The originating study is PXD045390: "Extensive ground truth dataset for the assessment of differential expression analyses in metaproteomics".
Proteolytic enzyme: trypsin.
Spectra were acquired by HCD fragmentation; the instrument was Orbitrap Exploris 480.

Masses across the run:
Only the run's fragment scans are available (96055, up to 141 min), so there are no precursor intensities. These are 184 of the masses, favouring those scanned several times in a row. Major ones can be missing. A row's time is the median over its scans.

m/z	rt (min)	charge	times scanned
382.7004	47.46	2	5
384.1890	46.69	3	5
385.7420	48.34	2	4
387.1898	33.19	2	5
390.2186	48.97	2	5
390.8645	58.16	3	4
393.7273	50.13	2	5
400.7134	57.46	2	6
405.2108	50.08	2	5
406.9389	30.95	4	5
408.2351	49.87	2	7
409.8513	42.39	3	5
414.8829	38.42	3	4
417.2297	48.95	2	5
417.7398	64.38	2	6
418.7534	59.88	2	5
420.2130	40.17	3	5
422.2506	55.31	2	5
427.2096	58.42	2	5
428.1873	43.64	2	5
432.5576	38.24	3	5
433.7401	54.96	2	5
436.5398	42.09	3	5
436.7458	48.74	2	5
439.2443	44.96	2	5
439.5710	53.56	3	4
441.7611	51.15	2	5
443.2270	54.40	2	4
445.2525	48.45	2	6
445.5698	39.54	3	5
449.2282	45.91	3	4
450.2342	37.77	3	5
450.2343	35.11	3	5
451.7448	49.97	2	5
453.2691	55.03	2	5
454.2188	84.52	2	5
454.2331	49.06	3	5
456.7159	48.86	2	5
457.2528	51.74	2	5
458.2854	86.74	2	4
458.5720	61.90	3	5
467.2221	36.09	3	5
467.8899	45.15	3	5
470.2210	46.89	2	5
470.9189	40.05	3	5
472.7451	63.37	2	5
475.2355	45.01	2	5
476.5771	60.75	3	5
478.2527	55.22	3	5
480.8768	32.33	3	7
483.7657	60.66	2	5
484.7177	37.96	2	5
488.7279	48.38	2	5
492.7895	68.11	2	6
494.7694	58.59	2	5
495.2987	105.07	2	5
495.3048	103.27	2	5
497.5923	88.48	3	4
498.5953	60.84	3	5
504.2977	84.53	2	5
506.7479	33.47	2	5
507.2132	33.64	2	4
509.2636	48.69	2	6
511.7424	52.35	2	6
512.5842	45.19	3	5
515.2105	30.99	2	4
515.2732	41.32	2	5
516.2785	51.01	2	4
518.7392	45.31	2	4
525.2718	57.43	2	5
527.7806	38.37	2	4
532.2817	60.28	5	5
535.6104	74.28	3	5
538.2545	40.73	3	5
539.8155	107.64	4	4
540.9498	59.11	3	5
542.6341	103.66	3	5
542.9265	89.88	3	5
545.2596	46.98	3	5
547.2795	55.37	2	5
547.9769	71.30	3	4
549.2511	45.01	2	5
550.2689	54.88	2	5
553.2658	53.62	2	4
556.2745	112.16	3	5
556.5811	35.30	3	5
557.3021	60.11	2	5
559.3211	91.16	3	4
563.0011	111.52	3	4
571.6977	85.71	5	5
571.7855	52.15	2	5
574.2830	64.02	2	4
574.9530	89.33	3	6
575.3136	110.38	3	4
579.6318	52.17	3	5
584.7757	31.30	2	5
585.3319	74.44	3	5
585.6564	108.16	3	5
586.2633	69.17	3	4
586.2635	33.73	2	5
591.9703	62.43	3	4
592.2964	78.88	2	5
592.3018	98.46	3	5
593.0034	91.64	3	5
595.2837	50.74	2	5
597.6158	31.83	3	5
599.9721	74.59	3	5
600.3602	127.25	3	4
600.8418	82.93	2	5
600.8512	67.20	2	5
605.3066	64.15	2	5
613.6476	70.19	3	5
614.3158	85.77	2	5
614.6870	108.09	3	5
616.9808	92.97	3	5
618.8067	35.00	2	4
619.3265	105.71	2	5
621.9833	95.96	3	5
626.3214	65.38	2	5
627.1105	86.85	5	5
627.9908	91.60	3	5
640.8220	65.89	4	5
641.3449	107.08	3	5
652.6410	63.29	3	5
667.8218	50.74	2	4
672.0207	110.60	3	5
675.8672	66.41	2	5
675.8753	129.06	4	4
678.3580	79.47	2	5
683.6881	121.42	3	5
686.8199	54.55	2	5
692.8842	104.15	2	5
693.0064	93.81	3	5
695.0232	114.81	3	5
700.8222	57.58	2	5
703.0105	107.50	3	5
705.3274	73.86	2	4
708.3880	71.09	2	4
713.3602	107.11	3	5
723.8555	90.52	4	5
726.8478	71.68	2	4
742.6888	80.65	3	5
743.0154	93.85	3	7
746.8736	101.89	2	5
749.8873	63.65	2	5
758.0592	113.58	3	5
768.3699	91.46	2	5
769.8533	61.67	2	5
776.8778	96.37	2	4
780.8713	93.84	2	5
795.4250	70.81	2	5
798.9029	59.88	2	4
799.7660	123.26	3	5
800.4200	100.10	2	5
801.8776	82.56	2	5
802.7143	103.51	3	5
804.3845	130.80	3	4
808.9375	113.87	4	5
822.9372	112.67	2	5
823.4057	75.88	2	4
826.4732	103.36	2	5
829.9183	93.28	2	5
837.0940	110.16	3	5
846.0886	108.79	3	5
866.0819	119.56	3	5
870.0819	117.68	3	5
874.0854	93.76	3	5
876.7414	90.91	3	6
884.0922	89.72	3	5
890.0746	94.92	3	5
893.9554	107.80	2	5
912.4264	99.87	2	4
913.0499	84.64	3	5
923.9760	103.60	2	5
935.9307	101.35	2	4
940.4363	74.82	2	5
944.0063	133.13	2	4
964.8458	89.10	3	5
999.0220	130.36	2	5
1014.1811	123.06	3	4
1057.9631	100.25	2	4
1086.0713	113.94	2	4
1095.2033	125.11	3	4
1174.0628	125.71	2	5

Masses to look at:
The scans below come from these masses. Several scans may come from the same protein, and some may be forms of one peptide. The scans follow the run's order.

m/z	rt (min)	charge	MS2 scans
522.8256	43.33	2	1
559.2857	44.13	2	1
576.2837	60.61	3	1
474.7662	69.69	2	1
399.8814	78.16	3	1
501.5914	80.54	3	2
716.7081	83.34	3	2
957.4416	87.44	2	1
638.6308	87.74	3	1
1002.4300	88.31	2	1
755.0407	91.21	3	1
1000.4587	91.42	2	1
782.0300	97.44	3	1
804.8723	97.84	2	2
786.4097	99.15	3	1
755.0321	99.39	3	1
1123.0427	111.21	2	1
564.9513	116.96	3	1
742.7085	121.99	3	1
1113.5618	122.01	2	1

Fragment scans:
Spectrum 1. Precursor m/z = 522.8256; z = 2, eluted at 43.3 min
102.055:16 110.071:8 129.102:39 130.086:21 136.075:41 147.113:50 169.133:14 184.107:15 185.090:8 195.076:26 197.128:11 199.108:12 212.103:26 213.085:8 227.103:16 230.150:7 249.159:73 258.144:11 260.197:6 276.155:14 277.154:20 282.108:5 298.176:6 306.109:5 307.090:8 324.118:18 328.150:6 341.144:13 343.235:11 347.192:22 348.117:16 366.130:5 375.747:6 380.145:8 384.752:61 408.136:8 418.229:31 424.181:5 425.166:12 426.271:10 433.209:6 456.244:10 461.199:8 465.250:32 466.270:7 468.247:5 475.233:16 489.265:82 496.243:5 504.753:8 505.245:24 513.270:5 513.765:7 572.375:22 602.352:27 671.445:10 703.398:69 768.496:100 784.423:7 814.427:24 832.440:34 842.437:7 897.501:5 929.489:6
Assigned peaks:
129.10 y1-H2O
130.09 y1-NH3
136.08 immonium Y
147.11 y1
249.16 a2
277.15 b2
298.18 internal-PVT
343.24 y3
375.75 y7-H2O^2
384.75 y7^2
426.27 internal-PVTK
572.38 y5
671.45 y6
768.50 y7
Proposed sequence: IYPVTKPVK
Posterior probability: 85%
Source protein: Acetyl-coenzyme A synthetase (acsA, B5ZV36, Rhizobium leguminosarum)
Looks chimeric with: NPETLAAAEK, 2+, precursor 522.27. Ions: b2 212.10, y2 276.16, b3 341.14, y3 347.19, y4 418.23, y5 489.27, y6 602.35, y7 703.40, y8 832.44, y9 929.49

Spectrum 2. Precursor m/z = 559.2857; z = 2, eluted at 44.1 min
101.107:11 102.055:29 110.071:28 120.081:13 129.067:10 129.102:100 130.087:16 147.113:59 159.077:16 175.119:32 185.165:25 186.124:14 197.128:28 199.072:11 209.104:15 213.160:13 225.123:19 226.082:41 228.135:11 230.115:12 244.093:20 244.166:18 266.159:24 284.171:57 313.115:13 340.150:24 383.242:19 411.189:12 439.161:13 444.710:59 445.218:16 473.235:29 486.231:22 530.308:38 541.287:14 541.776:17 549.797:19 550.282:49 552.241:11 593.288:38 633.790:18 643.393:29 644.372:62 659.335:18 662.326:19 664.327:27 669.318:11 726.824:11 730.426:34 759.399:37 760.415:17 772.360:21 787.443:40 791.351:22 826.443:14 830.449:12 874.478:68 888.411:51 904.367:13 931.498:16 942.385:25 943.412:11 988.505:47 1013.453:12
Assigned peaks:
101.11 immonium K
102.06 a1
110.07 immonium H
120.08 immonium F
129.10 y1-H2O
130.09 y1-NH3
147.11 y1
226.08 b2-H2O
244.09 b2
266.16 y2-H2O
284.17 y2
313.12 b3-H2O
383.24 y3
486.23 b9^2
530.31 y4
550.28 parent-H2O^2
643.39 y5
730.43 y6
787.44 y7
874.48 y8
Proposed sequence: ENSGSLFVHK
Posterior probability: 99%
Source protein: GFO/IDH/MocA family oxidoreductase (RL0086, Q1MN78, Rhizobium johnstonii)

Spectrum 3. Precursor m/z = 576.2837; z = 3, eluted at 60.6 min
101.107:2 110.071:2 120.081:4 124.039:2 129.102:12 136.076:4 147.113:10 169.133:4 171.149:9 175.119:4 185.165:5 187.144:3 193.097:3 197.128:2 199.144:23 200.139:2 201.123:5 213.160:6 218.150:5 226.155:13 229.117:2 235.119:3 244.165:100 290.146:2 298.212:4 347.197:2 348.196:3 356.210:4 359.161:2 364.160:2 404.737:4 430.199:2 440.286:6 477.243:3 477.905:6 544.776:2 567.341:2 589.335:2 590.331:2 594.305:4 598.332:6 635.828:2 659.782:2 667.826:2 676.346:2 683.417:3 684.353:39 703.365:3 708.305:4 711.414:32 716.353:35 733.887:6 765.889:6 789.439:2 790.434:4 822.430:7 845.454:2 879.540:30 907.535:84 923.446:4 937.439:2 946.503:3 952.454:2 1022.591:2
Assigned peaks:
110.07 immonium H
120.08 immonium F
136.08 immonium Y
175.12 y1
185.17 a2
213.16 b2
290.15 y2
659.78 y12^2
708.31 y13^2
Proposed sequence: IVVPHFTGGHYGGDDR
Posterior probability: 90%
Source protein: GFO/IDH/MocA family oxidoreductase (RL0086, Q1MN78, Rhizobium johnstonii)

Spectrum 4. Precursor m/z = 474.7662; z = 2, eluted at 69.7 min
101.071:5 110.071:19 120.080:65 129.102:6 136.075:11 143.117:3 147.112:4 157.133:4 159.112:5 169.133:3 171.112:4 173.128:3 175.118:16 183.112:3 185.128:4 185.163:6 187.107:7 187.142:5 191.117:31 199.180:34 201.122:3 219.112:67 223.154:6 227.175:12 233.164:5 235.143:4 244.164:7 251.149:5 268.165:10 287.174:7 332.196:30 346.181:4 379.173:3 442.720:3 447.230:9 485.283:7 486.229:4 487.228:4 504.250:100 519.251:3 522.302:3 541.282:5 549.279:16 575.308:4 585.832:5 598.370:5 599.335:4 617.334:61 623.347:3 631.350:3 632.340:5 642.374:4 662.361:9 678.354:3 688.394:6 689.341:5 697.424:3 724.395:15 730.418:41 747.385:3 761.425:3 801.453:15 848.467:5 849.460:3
Assigned peaks:
120.08 immonium F
143.12 internal-IG-CO
157.13 internal-AL-CO
171.11 internal-IG
175.12 y1
185.13 internal-AL
191.12 a2
199.18 internal-LI-CO
219.11 b2
227.18 internal-LI
332.20 b3
346.18 y3
447.23 y4
487.23 y5-NH3
504.25 y5
617.33 y6
730.42 y7
801.45 y8
Proposed sequence: FALIGTGNR
Posterior probability: 99%
Source protein: GFO/IDH/MocA family oxidoreductase (RL0086, Q1MN78, Rhizobium johnstonii)
Looks chimeric with: VSVIGIGM(ox)R, 2+, precursor 474.27. Ions: b2 187.11, y3 379.17, y5 549.28, y6 662.36, y8 848.47

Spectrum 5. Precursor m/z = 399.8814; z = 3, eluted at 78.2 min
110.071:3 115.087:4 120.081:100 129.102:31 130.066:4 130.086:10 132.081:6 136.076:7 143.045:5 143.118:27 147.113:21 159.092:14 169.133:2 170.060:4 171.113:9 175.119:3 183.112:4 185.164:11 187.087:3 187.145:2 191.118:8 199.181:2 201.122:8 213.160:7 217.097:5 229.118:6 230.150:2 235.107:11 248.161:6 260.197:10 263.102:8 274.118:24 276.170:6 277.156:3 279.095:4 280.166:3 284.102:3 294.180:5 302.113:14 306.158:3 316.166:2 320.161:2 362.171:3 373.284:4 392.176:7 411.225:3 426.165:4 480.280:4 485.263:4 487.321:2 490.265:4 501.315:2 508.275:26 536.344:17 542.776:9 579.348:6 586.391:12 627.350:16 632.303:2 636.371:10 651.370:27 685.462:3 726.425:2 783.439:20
Assigned peaks:
120.08 immonium F
129.10 y1-H2O
130.09 y1-NH3
136.08 immonium Y
147.11 y1
159.09 immonium W
201.12 a2
229.12 b2
230.15 y2-H2O
248.16 y2
274.12 internal-DW-CO
276.17 internal-FK
302.11 internal-DW
362.17 internal-PYT
411.23 y3
485.26 y7^2
490.27 y4-H2O
508.28 y4
542.78 y8^2
636.37 y5
783.44 y6
Proposed sequence: IDWFKPYTK
Posterior probability: 99%
Source protein: Acetyl-coenzyme A synthetase (acsA, B5ZV36, Rhizobium leguminosarum)

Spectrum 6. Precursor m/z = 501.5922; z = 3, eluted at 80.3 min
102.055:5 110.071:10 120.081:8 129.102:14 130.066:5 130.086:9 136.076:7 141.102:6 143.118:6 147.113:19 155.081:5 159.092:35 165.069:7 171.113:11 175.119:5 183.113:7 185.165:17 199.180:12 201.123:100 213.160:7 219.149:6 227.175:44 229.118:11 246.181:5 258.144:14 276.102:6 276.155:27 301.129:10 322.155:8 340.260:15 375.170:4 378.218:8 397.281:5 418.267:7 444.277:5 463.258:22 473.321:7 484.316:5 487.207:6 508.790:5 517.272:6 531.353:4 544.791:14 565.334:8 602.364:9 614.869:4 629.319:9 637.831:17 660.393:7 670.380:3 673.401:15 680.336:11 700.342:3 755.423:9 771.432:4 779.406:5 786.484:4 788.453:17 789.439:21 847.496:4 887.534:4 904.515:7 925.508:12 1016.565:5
Assigned peaks:
102.06 immonium E
110.07 immonium H
129.10 y1-H2O
130.09 y1-NH3
136.08 immonium Y
147.11 y1
159.09 immonium W
201.12 a2
229.12 b2
246.18 y2
301.13 internal-YH
418.27 y4
463.26 y8^2
487.21 internal-WYH
531.35 y5
544.79 y9^2
629.32 y10-NH3^2
637.83 y10^2
660.39 y6
771.43 y7-NH3
788.45 y7
925.51 y8
Proposed sequence: DLWYHQEIATVK
Posterior probability: 99%
Source protein: a variant or close relative of Acetyl-coenzyme A synthetase (acsA, B5ZV36, Rhizobium leguminosarum)
Looks chimeric with: M(ox)QVIETLAEGLKR, 3+, precursor 501.94. Ions: y1 175.12, b2 276.10, b3 375.17, y4 473.32, y5 602.36, y6 673.40, y7 786.48, y8 887.53

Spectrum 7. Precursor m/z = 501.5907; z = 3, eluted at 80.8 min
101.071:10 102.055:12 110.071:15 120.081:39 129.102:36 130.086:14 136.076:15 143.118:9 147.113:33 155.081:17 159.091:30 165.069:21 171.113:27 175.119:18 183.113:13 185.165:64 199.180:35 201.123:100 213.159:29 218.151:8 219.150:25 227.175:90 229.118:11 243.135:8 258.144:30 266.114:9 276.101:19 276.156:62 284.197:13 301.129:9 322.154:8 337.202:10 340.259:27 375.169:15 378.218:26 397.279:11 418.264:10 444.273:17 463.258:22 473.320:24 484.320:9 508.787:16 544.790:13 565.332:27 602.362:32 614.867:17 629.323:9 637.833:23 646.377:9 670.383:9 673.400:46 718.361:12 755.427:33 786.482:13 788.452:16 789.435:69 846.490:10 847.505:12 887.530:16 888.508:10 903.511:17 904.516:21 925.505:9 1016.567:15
Same precursor as scan 6 and at about the same time. The peaks in common include scan 6's b2, y1, y4, y7, y8, y8^2, y9^2 and y10^2.
Assigned peaks:
101.07 immonium Q
102.06 immonium E
110.07 immonium H
129.10 y1-H2O
130.09 y1-NH3
136.08 immonium Y
147.11 y1
159.09 immonium W
201.12 a2
229.12 b2
418.26 y4
463.26 y8^2
544.79 y9^2
629.32 y10-NH3^2
637.83 y10^2
788.45 y7
925.51 y8
Proposed sequence: DLWYHQEIATVK
Posterior probability: 99%
Source protein: a variant or close relative of Acetyl-coenzyme A synthetase (acsA, B5ZV36, Rhizobium leguminosarum)
Looks chimeric with: M(ox)QVIETLAEGLKR, 3+, precursor 501.94. Ions: y1 175.12, b2 276.10, b3 375.17, y4 473.32, y5 602.36, y6 673.40, y7 786.48, y8 887.53, y9 1016.57

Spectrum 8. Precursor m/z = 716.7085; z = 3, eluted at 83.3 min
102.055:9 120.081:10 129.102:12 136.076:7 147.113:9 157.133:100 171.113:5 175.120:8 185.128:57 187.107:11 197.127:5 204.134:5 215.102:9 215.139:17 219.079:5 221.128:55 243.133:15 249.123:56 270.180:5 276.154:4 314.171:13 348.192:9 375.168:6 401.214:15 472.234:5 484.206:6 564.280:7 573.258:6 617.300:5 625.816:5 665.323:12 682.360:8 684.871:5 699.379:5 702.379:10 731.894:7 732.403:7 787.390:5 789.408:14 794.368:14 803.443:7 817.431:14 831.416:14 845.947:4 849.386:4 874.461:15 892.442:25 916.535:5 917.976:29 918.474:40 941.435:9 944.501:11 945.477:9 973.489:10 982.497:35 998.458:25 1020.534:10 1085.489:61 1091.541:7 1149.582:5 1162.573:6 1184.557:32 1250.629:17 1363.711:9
Assigned peaks:
102.06 immonium E
129.10 y1-H2O
147.11 y1
157.13 a2
185.13 b2
276.15 y2
314.17 b3
617.30 y11-NH3^2
625.82 y11^2
682.36 y12^2
731.89 y13^2
789.41 y14^2
845.95 y15^2
874.46 y16^2
892.44 y8
917.98 y17^2
918.47 y17^2 13C
973.49 y18-H2O^2
982.50 y18^2
1020.53 y9
1149.58 y10
1250.63 y11
1363.71 y12
Proposed sequence: ALESGIDVITEKPMTTSVEK
Posterior probability: 99%
Source protein: GFO/IDH/MocA family oxidoreductase (RL0086, Q1MN78, Rhizobium johnstonii)
Looks chimeric with: TFVSGFETYPER, 2+, precursor 716.84. Ions: y1 175.12, b2 249.12, b3 348.19, y3 401.21, y4 564.28, y5 665.32, y6 794.37, y7 941.44, y8 998.46, y9 1085.49, y10 1184.56

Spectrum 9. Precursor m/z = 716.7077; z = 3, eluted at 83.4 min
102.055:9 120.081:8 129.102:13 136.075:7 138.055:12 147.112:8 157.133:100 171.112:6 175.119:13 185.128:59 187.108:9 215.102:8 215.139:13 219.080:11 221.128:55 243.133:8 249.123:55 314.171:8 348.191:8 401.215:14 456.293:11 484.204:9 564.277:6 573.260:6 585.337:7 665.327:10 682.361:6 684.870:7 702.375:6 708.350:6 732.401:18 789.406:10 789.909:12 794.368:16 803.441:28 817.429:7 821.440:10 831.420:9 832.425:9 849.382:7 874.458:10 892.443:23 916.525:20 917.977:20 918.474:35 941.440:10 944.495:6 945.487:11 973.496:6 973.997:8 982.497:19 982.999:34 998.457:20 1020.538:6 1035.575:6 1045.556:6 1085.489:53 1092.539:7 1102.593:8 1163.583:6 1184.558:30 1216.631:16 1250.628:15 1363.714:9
The same precursor as scan 8 and at about the same time. Recurring here: scan 8's y9, y11, y12, y12^2, y14^2, y16^2, y17^2 and y18^2.
Assigned peaks:
102.06 immonium E
129.10 y1-H2O
147.11 y1
157.13 a2
185.13 b2
314.17 b3
682.36 y12^2
789.41 y14^2
789.91 y14^2 13C
874.46 y16^2
892.44 y8
917.98 y17^2
918.47 y17^2 13C
973.50 y18-H2O^2
974.00 y18-H2O^2 13C
982.50 y18^2
983.00 y18^2 13C
1020.54 y9
1250.63 y11
1363.71 y12
Proposed sequence: ALESGIDVITEKPMTTSVEK
Posterior probability: 90%
Source protein: GFO/IDH/MocA family oxidoreductase (RL0086, Q1MN78, Rhizobium johnstonii)
Looks chimeric with: TFVSGFETYPER, 2+, precursor 716.84. Ions: y1 175.12, b2 249.12, b3 348.19, y3 401.22, y4 564.28, y5 665.33, y6 794.37, y7 941.44, y8 998.46, y9 1085.49, y10 1184.56

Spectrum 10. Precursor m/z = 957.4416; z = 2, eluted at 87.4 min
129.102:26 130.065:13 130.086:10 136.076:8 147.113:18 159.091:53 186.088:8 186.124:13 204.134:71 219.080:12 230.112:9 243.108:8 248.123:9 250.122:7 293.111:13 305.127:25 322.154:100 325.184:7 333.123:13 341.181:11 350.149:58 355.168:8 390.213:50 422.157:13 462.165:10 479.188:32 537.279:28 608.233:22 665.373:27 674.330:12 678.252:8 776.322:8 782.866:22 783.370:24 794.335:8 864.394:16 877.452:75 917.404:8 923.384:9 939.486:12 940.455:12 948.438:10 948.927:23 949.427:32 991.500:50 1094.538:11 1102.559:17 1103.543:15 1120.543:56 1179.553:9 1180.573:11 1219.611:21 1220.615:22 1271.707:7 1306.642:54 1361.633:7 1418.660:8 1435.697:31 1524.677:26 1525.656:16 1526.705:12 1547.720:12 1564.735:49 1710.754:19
Assigned peaks:
129.10 y1-H2O
130.09 y1-NH3
136.08 immonium Y
147.11 y1
159.09 immonium W
186.12 y2-H2O
204.13 y2
293.11 internal-YE
322.15 a2
341.18 internal-PDK
350.15 b2
390.21 y3
422.16 internal-YEE
479.19 b3
537.28 y4
608.23 b4
665.37 y5
674.33 internal-PDKFW
776.32 b6-H2O
782.87 y13^2
783.37 y13^2 13C
794.34 b6
864.39 y14^2
877.45 y7
923.38 b7
948.44 parent-H2O^2
948.93 parent-NH3^2
949.43 parent-NH3^2 13C
991.50 y8
1120.54 y9
1219.61 y10
1220.62 y10 13C
1306.64 y11
1418.66 y12-NH3
1435.70 y12
1524.68 b12
1547.72 y13-NH3
1564.74 y13
1710.75 b13
Proposed sequence: WYEESVENPDKFWGK
Posterior probability: 99%
Source protein: Acetyl-coenzyme A synthetase (acsA, B5ZV36, Rhizobium leguminosarum)

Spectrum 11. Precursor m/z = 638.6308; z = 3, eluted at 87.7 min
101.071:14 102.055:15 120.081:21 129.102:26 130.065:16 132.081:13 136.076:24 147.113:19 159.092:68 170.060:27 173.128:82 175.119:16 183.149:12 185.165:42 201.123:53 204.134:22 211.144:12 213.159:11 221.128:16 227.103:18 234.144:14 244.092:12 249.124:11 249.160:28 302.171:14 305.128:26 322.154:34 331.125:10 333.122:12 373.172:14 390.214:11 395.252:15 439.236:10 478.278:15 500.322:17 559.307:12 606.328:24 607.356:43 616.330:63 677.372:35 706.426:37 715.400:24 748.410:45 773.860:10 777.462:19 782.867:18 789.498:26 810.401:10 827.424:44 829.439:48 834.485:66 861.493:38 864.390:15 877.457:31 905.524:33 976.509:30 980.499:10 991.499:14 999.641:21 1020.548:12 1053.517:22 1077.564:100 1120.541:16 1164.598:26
The same neutral mass as scan 10, at another charge and at about the same time. Shared peaks include scan 10's y1, y2, y3, y7, y8, y9 and y13^2.
Assigned peaks:
102.06 immonium E
120.08 immonium F
129.10 y1-H2O
136.08 immonium Y
147.11 y1
159.09 immonium W
204.13 y2
322.15 a2
390.21 y3
439.24 y7^2
773.86 y13-H2O^2
782.87 y13^2
877.46 y7
991.50 y8
1120.54 y9
Proposed sequence: WYEESVENPDKFWGK
Posterior probability: 99%
Source protein: Acetyl-coenzyme A synthetase (acsA, B5ZV36, Rhizobium leguminosarum)
Looks chimeric with: LSGDAGAVFATIR, 2+, precursor 639.35. Ions: y1 175.12, b2 201.12, b4 373.17, y5 607.36, y6 706.43, y7 777.46, y8 834.49, y9 905.52, y10 1020.55, y11 1077.56, y12 1164.60

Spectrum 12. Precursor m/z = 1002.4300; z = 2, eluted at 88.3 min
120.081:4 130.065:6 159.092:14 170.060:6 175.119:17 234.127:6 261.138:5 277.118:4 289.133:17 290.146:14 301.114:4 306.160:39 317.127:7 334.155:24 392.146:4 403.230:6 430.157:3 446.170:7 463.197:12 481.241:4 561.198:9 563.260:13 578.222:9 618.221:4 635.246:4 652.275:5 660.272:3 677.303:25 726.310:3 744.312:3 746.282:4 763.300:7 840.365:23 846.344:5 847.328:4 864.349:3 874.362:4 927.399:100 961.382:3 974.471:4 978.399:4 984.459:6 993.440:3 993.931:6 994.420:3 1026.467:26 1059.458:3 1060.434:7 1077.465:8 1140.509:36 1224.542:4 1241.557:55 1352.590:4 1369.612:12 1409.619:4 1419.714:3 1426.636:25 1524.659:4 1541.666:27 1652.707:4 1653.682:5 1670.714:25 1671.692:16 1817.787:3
Assigned peaks:
120.08 immonium F
159.09 immonium W
175.12 y1
277.12 internal-FE
290.15 y2
301.11 internal-DGQ
306.16 a2
334.16 b2
392.15 internal-FED
403.23 y3
430.16 internal-EDGQ
463.20 b3
563.26 y4
578.22 b4
635.25 b5
660.27 y5-NH3
677.30 y5
746.28 b6-NH3
763.30 b6
840.37 y6
846.34 b7-H2O
847.33 b7-NH3
864.35 b7
927.40 y7
978.40 b8
1026.47 y8
1059.46 b9-H2O
1060.43 b9-NH3
1077.47 b9
1140.51 y9
1241.56 y10
1352.59 y11-NH3
1369.61 y11
1409.62 y12-NH3
1426.64 y12
1541.67 y13
1652.71 y14-H2O
1653.68 y14-NH3
1670.71 y14
1817.79 y15
Proposed sequence: WFEDGQTNVSYNC(cam)IDR
Posterior probability: 99%
Source protein: Acetyl-coenzyme A synthetase (acsA, B5ZV36, Rhizobium leguminosarum)

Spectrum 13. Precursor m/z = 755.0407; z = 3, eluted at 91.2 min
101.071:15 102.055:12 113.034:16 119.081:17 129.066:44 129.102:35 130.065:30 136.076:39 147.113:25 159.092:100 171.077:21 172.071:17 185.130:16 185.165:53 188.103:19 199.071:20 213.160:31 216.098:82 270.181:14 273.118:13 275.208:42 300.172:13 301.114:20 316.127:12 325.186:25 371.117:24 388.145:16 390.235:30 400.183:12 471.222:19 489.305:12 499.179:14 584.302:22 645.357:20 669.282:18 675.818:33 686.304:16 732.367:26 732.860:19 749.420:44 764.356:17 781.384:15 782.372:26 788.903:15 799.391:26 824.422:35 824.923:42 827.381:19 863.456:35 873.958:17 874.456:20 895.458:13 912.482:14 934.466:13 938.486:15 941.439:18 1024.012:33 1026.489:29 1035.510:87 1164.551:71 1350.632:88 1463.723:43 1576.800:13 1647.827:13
Assigned peaks:
101.07 immonium Q
102.06 immonium E
129.10 y1-H2O
136.08 immonium Y
147.11 y1
159.09 immonium W
172.07 internal-NG
185.13 internal-AI
188.10 a2
199.07 b2-NH3
216.10 b2
273.12 b3
275.21 y2
300.17 internal-IW
301.11 internal-GDQ
316.13 internal-WE
371.12 b4-NH3
388.15 b4
390.24 y3
400.18 internal-GDQV
489.31 y4
499.18 b5-NH3
669.28 b7-NH3
675.82 y11^2
686.30 b7
732.37 y12^2
749.42 y6
781.38 b8-H2O
782.37 b8-NH3
788.90 y13^2
799.39 b8
824.42 y14^2
824.92 y14^2 13C
863.46 y7
873.96 y15^2
874.46 y15^2 13C
895.46 b9-NH3
912.48 b9
1024.01 y18^2
1035.51 y9
1164.55 y10
1350.63 y11
1463.72 y12
1576.80 y13
1647.83 y14
Proposed sequence: TNGDQVAIIWEGDNPYVDKK with an M+1 precursor
Posterior probability: 99%
Source protein: a variant or close relative of Acetyl-coenzyme A synthetase (acsA, B5ZV36, Rhizobium leguminosarum)

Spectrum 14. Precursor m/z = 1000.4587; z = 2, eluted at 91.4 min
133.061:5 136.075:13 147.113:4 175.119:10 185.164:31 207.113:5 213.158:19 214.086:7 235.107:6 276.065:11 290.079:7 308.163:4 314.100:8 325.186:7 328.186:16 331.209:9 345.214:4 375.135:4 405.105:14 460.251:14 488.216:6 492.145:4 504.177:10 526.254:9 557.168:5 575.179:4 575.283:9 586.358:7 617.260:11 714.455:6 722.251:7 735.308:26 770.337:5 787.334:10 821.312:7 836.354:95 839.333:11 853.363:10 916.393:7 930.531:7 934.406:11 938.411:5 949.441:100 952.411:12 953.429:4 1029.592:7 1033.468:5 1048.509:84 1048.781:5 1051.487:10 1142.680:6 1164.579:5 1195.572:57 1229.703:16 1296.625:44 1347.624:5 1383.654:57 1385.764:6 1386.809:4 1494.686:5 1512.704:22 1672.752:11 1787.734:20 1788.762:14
Assigned peaks:
175.12 y1
185.16 a2
213.16 b2
276.07 internal-DC(cam)
290.08 internal-C(cam)E
328.19 b3
331.21 y3
375.14 internal-VDC(cam)
405.11 internal-DC(cam)E
460.25 y4
488.22 b4
504.18 internal-VDC(cam)E
575.28 y5
617.26 b5
735.31 y6
787.33 b7-H2O
836.35 y7
934.41 b8-H2O
949.44 y8
952.41 b8
1033.47 b9-H2O
1048.51 y9
1051.49 b9
1164.58 b10
1195.57 y10
1296.63 y11
1383.65 y12
1494.69 y13-H2O
1512.70 y13
1672.75 y14
1787.73 y15
Proposed sequence: IVDC(cam)ESTFVITC(cam)DEGVR
Posterior probability: 99%
Source protein: a variant or close relative of Acetyl-coenzyme A synthetase (acsA, B5ZV36, Rhizobium leguminosarum)

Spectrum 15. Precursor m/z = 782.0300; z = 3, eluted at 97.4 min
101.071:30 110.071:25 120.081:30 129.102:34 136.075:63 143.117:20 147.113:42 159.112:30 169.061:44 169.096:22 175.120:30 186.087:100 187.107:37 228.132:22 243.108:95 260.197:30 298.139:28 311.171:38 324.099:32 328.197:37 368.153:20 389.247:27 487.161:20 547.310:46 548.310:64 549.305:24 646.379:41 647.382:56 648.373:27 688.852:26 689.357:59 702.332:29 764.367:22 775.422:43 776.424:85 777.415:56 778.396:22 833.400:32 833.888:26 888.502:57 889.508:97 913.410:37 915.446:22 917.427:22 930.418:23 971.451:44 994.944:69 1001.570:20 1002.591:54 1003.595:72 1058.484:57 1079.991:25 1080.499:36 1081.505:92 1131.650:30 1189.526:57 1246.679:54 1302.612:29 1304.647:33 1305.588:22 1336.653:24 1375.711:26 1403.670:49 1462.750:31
Assigned peaks:
101.07 immonium Q
110.07 immonium H
136.08 immonium Y
169.06 b2-NH3
175.12 y1
186.09 b2
243.11 b3
389.25 y3
487.16 internal-YC(cam)Y
702.33 y13^2
833.40 y15^2
913.41 y16^2
971.45 y9
994.94 y17^2
1058.48 y10
1079.99 y19^2
1080.50 y19^2 13C
1189.53 y11
1302.61 y12
1403.67 y13
Proposed sequence: GQGIYC(cam)YVTLMSGHEGSDTLR
Posterior probability: 90%
Not ruled out: GQGIYC(cam)YVTLM(ox)AGHEGSDTLR, probability 5%
Source protein: a variant or close relative of Acetyl-coenzyme A synthetase (acsA, B5ZV36, Rhizobium leguminosarum)

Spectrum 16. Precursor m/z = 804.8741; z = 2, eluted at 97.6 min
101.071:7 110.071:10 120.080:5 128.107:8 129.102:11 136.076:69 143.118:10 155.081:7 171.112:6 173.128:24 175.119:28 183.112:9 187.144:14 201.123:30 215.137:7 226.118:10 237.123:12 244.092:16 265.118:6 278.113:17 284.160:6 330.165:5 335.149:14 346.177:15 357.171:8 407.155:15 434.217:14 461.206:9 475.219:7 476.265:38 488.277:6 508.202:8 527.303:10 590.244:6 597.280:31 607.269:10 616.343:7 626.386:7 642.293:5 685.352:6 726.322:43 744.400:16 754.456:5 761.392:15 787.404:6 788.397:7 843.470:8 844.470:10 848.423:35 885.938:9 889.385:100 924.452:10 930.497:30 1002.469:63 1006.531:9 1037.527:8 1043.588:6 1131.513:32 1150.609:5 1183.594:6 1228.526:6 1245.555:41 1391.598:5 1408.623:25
Assigned peaks:
136.08 immonium Y
173.13 a2
175.12 y1
183.11 b2-H2O
201.12 b2
237.12 internal-TY-CO
244.09 internal-NE
265.12 internal-TY
278.11 internal-YN
335.15 y2
346.18 b3-H2O
407.16 internal-YNE
434.22 y3
461.21 b4-NH3
508.20 internal-TYNE
590.24 b5-NH3
597.28 y4
607.27 b5
726.32 y5
889.39 y6
1002.47 y7
1131.51 y8
1228.53 y9-NH3
1245.56 y9
1391.60 y10-NH3
1408.62 y10
Proposed sequence: VTYNELYEYVC(cam)R
Posterior probability: 99%
Source protein: a variant or close relative of Acetyl-coenzyme A synthetase (acsA, B5ZV36, Rhizobium leguminosarum)
Looks chimeric with: KLDGLVQSGLDQNLSVQQAIER, 3+, precursor 804.43. Ions: y5 616.34, b6 626.39, y6 744.40, y7 843.47, y8 930.50, y9 1043.59

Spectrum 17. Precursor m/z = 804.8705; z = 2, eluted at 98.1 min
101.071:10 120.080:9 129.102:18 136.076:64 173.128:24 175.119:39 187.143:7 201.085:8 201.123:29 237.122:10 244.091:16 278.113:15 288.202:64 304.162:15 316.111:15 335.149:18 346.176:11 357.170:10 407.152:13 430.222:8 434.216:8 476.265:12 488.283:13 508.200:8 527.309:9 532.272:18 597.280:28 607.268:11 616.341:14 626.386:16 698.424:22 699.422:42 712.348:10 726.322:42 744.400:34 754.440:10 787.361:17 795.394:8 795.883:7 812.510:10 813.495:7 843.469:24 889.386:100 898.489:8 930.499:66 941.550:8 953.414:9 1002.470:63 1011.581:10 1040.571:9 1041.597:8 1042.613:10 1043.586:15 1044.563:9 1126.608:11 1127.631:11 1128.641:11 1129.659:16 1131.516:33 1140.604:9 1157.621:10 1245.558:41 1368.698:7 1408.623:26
The same precursor as scan 16 and at about the same time. Shared peaks include that scan's y3, y4, y5, y6, y7, y8, y9 and y10.
Assigned peaks:
136.08 immonium Y
173.13 a2
175.12 y1
201.12 b2
244.09 internal-NE
278.11 internal-YN
335.15 y2
346.18 b3-H2O
407.15 internal-YNE
434.22 y3
508.20 internal-TYNE
597.28 y4
607.27 b5
726.32 y5
889.39 y6
1002.47 y7
1131.52 y8
1245.56 y9
1408.62 y10
Proposed sequence: VTYNELYEYVC(cam)R
Posterior probability: 99%
Source protein: a variant or close relative of Acetyl-coenzyme A synthetase (acsA, B5ZV36, Rhizobium leguminosarum)
Looks chimeric with: KLDGLVQSGLDQNLSVQQAIER, 3+, precursor 804.43. Ions: y2 304.16, y4 488.28, y5 616.34, b6 626.39, y6 744.40, b7 754.44, y7 843.47, y8 930.50, b10 1011.58, y9 1043.59, b11 1126.61, y10 1157.62

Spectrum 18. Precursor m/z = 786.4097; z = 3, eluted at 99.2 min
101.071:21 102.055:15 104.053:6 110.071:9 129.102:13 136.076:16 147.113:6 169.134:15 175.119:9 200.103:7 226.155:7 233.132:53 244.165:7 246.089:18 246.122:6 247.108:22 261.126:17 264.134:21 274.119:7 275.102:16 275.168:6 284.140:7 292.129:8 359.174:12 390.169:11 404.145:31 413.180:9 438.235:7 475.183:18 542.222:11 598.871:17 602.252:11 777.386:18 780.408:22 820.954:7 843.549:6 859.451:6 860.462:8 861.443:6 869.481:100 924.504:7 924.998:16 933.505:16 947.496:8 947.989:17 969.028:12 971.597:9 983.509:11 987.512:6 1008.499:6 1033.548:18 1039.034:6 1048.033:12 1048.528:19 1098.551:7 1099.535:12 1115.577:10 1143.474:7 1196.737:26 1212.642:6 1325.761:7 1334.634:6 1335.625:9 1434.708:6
Assigned peaks:
101.07 a1
102.06 immonium E
136.08 immonium Y
175.12 y1
200.10 internal-AQ
226.16 internal-PK
264.13 a2
274.12 b2-H2O
275.10 b2-NH3
284.14 internal-PW
292.13 b2
404.15 b3-NH3
413.18 internal-PWE
475.18 b4-NH3
542.22 internal-PWEE
598.87 y10^2
602.25 b5-H2O
780.41 parent-H2O^3
820.95 y13^2
869.48 y14^2
924.50 y15-H2O^2
925.00 y15-NH3^2
933.51 y15^2
969.03 y16^2
971.60 y8
1033.55 y17^2
1143.47 b9-H2O
1196.74 y10
Proposed sequence: QYEAQPWEEPKQDTILLIR
Posterior probability: 99%
Source protein: GFO/IDH/MocA family oxidoreductase (RL0086, Q1MN78, Rhizobium johnstonii)

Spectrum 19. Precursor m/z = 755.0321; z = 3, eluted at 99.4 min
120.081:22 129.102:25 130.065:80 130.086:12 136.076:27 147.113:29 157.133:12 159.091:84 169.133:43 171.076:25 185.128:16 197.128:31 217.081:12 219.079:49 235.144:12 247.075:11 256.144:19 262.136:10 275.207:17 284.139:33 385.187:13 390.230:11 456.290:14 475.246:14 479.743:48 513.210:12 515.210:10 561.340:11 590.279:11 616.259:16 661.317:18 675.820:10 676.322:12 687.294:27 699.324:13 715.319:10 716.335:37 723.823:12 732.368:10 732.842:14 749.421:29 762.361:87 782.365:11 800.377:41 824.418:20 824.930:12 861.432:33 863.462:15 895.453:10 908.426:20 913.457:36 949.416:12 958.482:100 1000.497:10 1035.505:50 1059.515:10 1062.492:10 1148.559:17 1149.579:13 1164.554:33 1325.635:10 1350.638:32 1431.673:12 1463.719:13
Assigned peaks:
129.10 y1-H2O
130.09 y1-NH3
136.08 immonium Y
147.11 y1
159.09 immonium W
217.08 b2
275.21 y2
390.23 y3
616.26 b6
675.82 y11^2
676.32 y11^2 13C
687.29 b7
732.37 y12^2
749.42 y6
782.37 b8-H2O
800.38 b8
824.42 y14^2
863.46 y7
895.45 b9-H2O
913.46 b9
1035.51 y9
1164.55 y10
1350.64 y11
1463.72 y12
Proposed sequence: TN(deam)GDQVAIIWEGDNPYVDKK
Posterior probability: 98%
Source protein: a variant or close relative of Acetyl-coenzyme A synthetase (acsA, B5ZV36, Rhizobium leguminosarum)

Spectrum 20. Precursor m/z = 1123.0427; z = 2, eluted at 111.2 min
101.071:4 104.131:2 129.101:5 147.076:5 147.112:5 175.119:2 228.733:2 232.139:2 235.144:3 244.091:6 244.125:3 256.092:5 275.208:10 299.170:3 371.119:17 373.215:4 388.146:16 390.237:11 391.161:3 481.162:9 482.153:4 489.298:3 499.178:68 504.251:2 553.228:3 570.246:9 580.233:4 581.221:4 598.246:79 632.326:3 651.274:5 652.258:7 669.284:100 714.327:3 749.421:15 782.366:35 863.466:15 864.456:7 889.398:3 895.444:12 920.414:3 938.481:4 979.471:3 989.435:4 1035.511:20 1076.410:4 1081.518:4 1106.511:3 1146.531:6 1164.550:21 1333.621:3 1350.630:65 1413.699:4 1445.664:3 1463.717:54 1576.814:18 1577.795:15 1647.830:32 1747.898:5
Compared with scan 19, the neutral mass is about 18.00 Da lighter. The peaks in common include scan 19's y2, y3, y6, y7, y9, y10, y11 and y12. Moved by the same mass: that scan's b6 to 598.25, b7 to 669.28, b8 to 782.37, b9 to 895.44.
Assigned peaks:
101.07 immonium Q
129.10 y1-H2O
147.11 y1
244.09 internal-DQ
256.09 b3
275.21 y2
299.17 internal-QVA
371.12 b4
390.24 y3
481.16 b5-H2O
482.15 b5-NH3
489.30 y4
499.18 b5
580.23 b6-H2O
581.22 b6-NH3
598.25 b6
651.27 b7-H2O
652.26 b7-NH3
669.28 b7
749.42 y6
782.37 b8
863.47 y7
895.44 b9
1035.51 y9
1081.52 b10
1146.53 y10-H2O
1164.55 y10
1350.63 y11
1463.72 y12
1576.81 y13
1647.83 y14
Proposed sequence: TN(-nh3)GDQVAIIWEGDNPYVDKK
Posterior probability: 60%
Not ruled out: TNGDQ(-nh3)VAIIWEGDNPYVDKK, probability 10%
Source protein: a variant or close relative of Acetyl-coenzyme A synthetase (acsA, B5ZV36, Rhizobium leguminosarum), if the peptide is right

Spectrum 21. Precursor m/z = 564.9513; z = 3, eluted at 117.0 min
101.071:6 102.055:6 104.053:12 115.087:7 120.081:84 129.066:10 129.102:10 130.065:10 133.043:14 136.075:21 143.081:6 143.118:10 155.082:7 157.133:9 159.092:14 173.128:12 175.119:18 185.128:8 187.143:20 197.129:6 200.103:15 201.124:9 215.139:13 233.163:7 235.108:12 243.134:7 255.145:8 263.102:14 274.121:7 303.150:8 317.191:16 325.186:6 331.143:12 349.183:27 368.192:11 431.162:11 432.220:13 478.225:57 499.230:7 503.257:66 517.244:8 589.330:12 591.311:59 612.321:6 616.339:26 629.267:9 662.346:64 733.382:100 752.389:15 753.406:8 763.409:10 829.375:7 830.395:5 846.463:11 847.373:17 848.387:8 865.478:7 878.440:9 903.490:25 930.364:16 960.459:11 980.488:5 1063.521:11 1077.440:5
Assigned peaks:
101.07 a2
102.06 immonium E
104.05 immonium M
115.09 internal-AA-CO
129.07 b2
133.04 immonium C(cam)
143.08 internal-AA
157.13 internal-IA-CO
175.12 y1
185.13 internal-IA
200.10 b3
215.14 internal-LE-CO
243.13 internal-LE
274.12 internal-LC(cam)
303.15 a4
331.14 b4
349.18 y3
478.23 y4
499.23 b6-H2O
517.24 b6
591.31 y5
612.32 b7-H2O
662.35 y6
733.38 y7
829.38 b9-H2O
846.46 y8
847.37 b9
903.49 y9
960.46 b10
1063.52 y10
Proposed sequence: AGAMSVLC(cam)GIAALESSR
Posterior probability: 99%
Source protein: GFO/IDH/MocA family oxidoreductase (RL0086, Q1MN78, Rhizobium johnstonii)
Looks chimeric with: M(ox)PDAPTWDFIADAAR, 3+, precursor 564.93. Ions: y3 317.19, b4 431.16, y4 432.22, y5 503.26, y6 616.34, y7 763.41, y8 878.44, b8 930.36, b9 1077.44

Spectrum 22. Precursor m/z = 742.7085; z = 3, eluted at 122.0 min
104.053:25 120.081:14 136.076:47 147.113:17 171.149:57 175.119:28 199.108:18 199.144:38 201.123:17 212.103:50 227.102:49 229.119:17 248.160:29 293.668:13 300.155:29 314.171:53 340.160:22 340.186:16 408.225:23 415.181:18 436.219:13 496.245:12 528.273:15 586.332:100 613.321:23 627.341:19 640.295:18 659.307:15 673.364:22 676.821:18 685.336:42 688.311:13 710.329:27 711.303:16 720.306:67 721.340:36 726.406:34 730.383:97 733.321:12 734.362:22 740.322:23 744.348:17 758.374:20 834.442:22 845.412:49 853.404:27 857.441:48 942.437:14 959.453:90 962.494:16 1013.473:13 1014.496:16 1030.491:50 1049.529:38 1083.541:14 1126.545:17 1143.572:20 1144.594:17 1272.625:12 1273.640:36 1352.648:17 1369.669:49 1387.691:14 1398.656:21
Assigned peaks:
104.05 immonium M
171.15 a2
175.12 y1
199.11 internal-PE-CO
199.14 b2
201.12 internal-SL
212.10 internal-PN
227.10 internal-PE
229.12 internal-DI
293.67 y5^2
300.16 internal-DIA
314.17 b3
340.19 internal-PEL
415.18 internal-DIAD
586.33 y5
613.32 b6
640.30 internal-PELAND
673.36 y6
676.82 y13-NH3^2
685.34 y13^2
726.41 b7
730.38 y7
845.41 y8
857.44 b8
942.44 y9-NH3
959.45 y9
1013.47 y10-NH3
1014.50 y19^2
1030.49 y10
1083.54 b10
1126.55 y11-NH3
1143.57 y11
1272.63 y12
1352.65 y13-NH3
1369.67 y13
Proposed sequence: VVDIADLMPELANDGSPNSLR
Posterior probability: 99%
Source protein: GFO/IDH/MocA family oxidoreductase (RL0086, Q1MN78, Rhizobium johnstonii)

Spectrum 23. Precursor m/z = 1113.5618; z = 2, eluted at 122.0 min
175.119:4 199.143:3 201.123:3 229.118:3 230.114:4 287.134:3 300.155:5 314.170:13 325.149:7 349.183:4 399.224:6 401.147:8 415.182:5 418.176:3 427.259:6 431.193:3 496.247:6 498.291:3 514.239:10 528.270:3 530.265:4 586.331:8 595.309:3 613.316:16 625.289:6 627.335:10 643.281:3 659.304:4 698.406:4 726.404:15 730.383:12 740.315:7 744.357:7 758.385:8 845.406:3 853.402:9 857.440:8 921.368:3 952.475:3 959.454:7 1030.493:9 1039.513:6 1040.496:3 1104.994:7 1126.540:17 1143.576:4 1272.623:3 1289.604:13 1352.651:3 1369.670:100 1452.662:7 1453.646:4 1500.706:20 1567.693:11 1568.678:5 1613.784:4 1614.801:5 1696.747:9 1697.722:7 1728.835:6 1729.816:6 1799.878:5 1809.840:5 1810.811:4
Same neutral mass as scan 22, at another charge and at about the same time. Recurring here: that scan's y5, y7, y8, y9, y10, y11, y12 and y13.
Assigned peaks:
175.12 y1
199.14 b2
201.12 internal-SL
229.12 internal-DI
300.16 internal-DIA
314.17 b3
399.22 internal-VDIA
415.18 internal-DIAD
427.26 b4
431.19 internal-ADLM
498.29 b5
586.33 y5
595.31 b6-H2O
613.32 b6
698.41 a7
726.40 b7
730.38 y7
845.41 y8
857.44 b8
959.45 y9
1030.49 y10
1126.54 y11-NH3
1143.58 y11
1272.62 y12
1352.65 y13-NH3
1369.67 y13
1500.71 y14
1613.78 y15
1614.80 y15 13C
1728.84 y16
1799.88 y17
Proposed sequence: VVDIADLMPELANDGSPNSLR
Posterior probability: 99%
Source protein: GFO/IDH/MocA family oxidoreductase (RL0086, Q1MN78, Rhizobium johnstonii)
Looks chimeric with: QTGMLEDYYSSVLDEFSSR, 2+, precursor 1113.99. Ions: b2 230.11, b3 287.13, y3 349.18, b4 418.18, y4 496.25, y5 625.29, y6 740.32, y7 853.40, y8 952.48, y11 1289.60, y12 1452.66, y13 1567.69

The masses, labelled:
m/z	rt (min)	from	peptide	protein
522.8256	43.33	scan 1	IYPVTKPVK	acsA
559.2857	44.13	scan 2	ENSGSLFVHK	GFO/IDH/MocA family oxidoreductase (Q1MN78)
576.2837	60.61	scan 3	IVVPHFTGGHYGGDDR	GFO/IDH/MocA family oxidoreductase (Q1MN78)
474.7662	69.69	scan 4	FALIGTGNR	GFO/IDH/MocA family oxidoreductase (Q1MN78)
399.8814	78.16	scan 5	IDWFKPYTK	acsA
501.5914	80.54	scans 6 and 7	DLWYHQEIATVK	a variant or close relative of acsA
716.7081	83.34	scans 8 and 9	ALESGIDVITEKPMTTSVEK	GFO/IDH/MocA family oxidoreductase (Q1MN78)
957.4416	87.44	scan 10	WYEESVENPDKFWGK	acsA
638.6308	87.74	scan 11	WYEESVENPDKFWGK	acsA
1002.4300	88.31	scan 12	WFEDGQTNVSYNC(cam)IDR	acsA
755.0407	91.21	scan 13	TNGDQVAIIWEGDNPYVDKK with an M+1 precursor	a variant or close relative of acsA
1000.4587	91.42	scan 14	IVDC(cam)ESTFVITC(cam)DEGVR	a variant or close relative of acsA
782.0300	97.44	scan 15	GQGIYC(cam)YVTLMSGHEGSDTLR	a variant or close relative of acsA
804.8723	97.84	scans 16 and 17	VTYNELYEYVC(cam)R	a variant or close relative of acsA
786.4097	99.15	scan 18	QYEAQPWEEPKQDTILLIR	GFO/IDH/MocA family oxidoreductase (Q1MN78)
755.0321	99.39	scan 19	TN(deam)GDQVAIIWEGDNPYVDKK	a variant or close relative of acsA
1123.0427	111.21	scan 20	TN(-nh3)GDQVAIIWEGDNPYVDKK (uncertain)	a variant or close relative of acsA, if the peptide is right
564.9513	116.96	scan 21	AGAMSVLC(cam)GIAALESSR	GFO/IDH/MocA family oxidoreductase (Q1MN78)
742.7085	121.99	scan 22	VVDIADLMPELANDGSPNSLR	GFO/IDH/MocA family oxidoreductase (Q1MN78)
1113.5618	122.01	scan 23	VVDIADLMPELANDGSPNSLR	GFO/IDH/MocA family oxidoreductase (Q1MN78)

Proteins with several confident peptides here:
- Scans 1, 5, 6, 7, 10, 11, 12, 13, 14, 15, 16, 17 and 19: 9 peptides of Acetyl-coenzyme A synthetase (acsA, B5ZV36, Rhizobium leguminosarum) or of its close relatives. Scan 20 may belong here too.
- Scans 2, 3, 4, 8, 9, 18, 21, 22 and 23: 7 peptides of GFO/IDH/MocA family oxidoreductase (RL0086, Q1MN78, Rhizobium johnstonii). These scans cover residues 23-31, 106-125, 193-202, 332-350, 362-377, 399-415 and 419-439 of its 442 residues.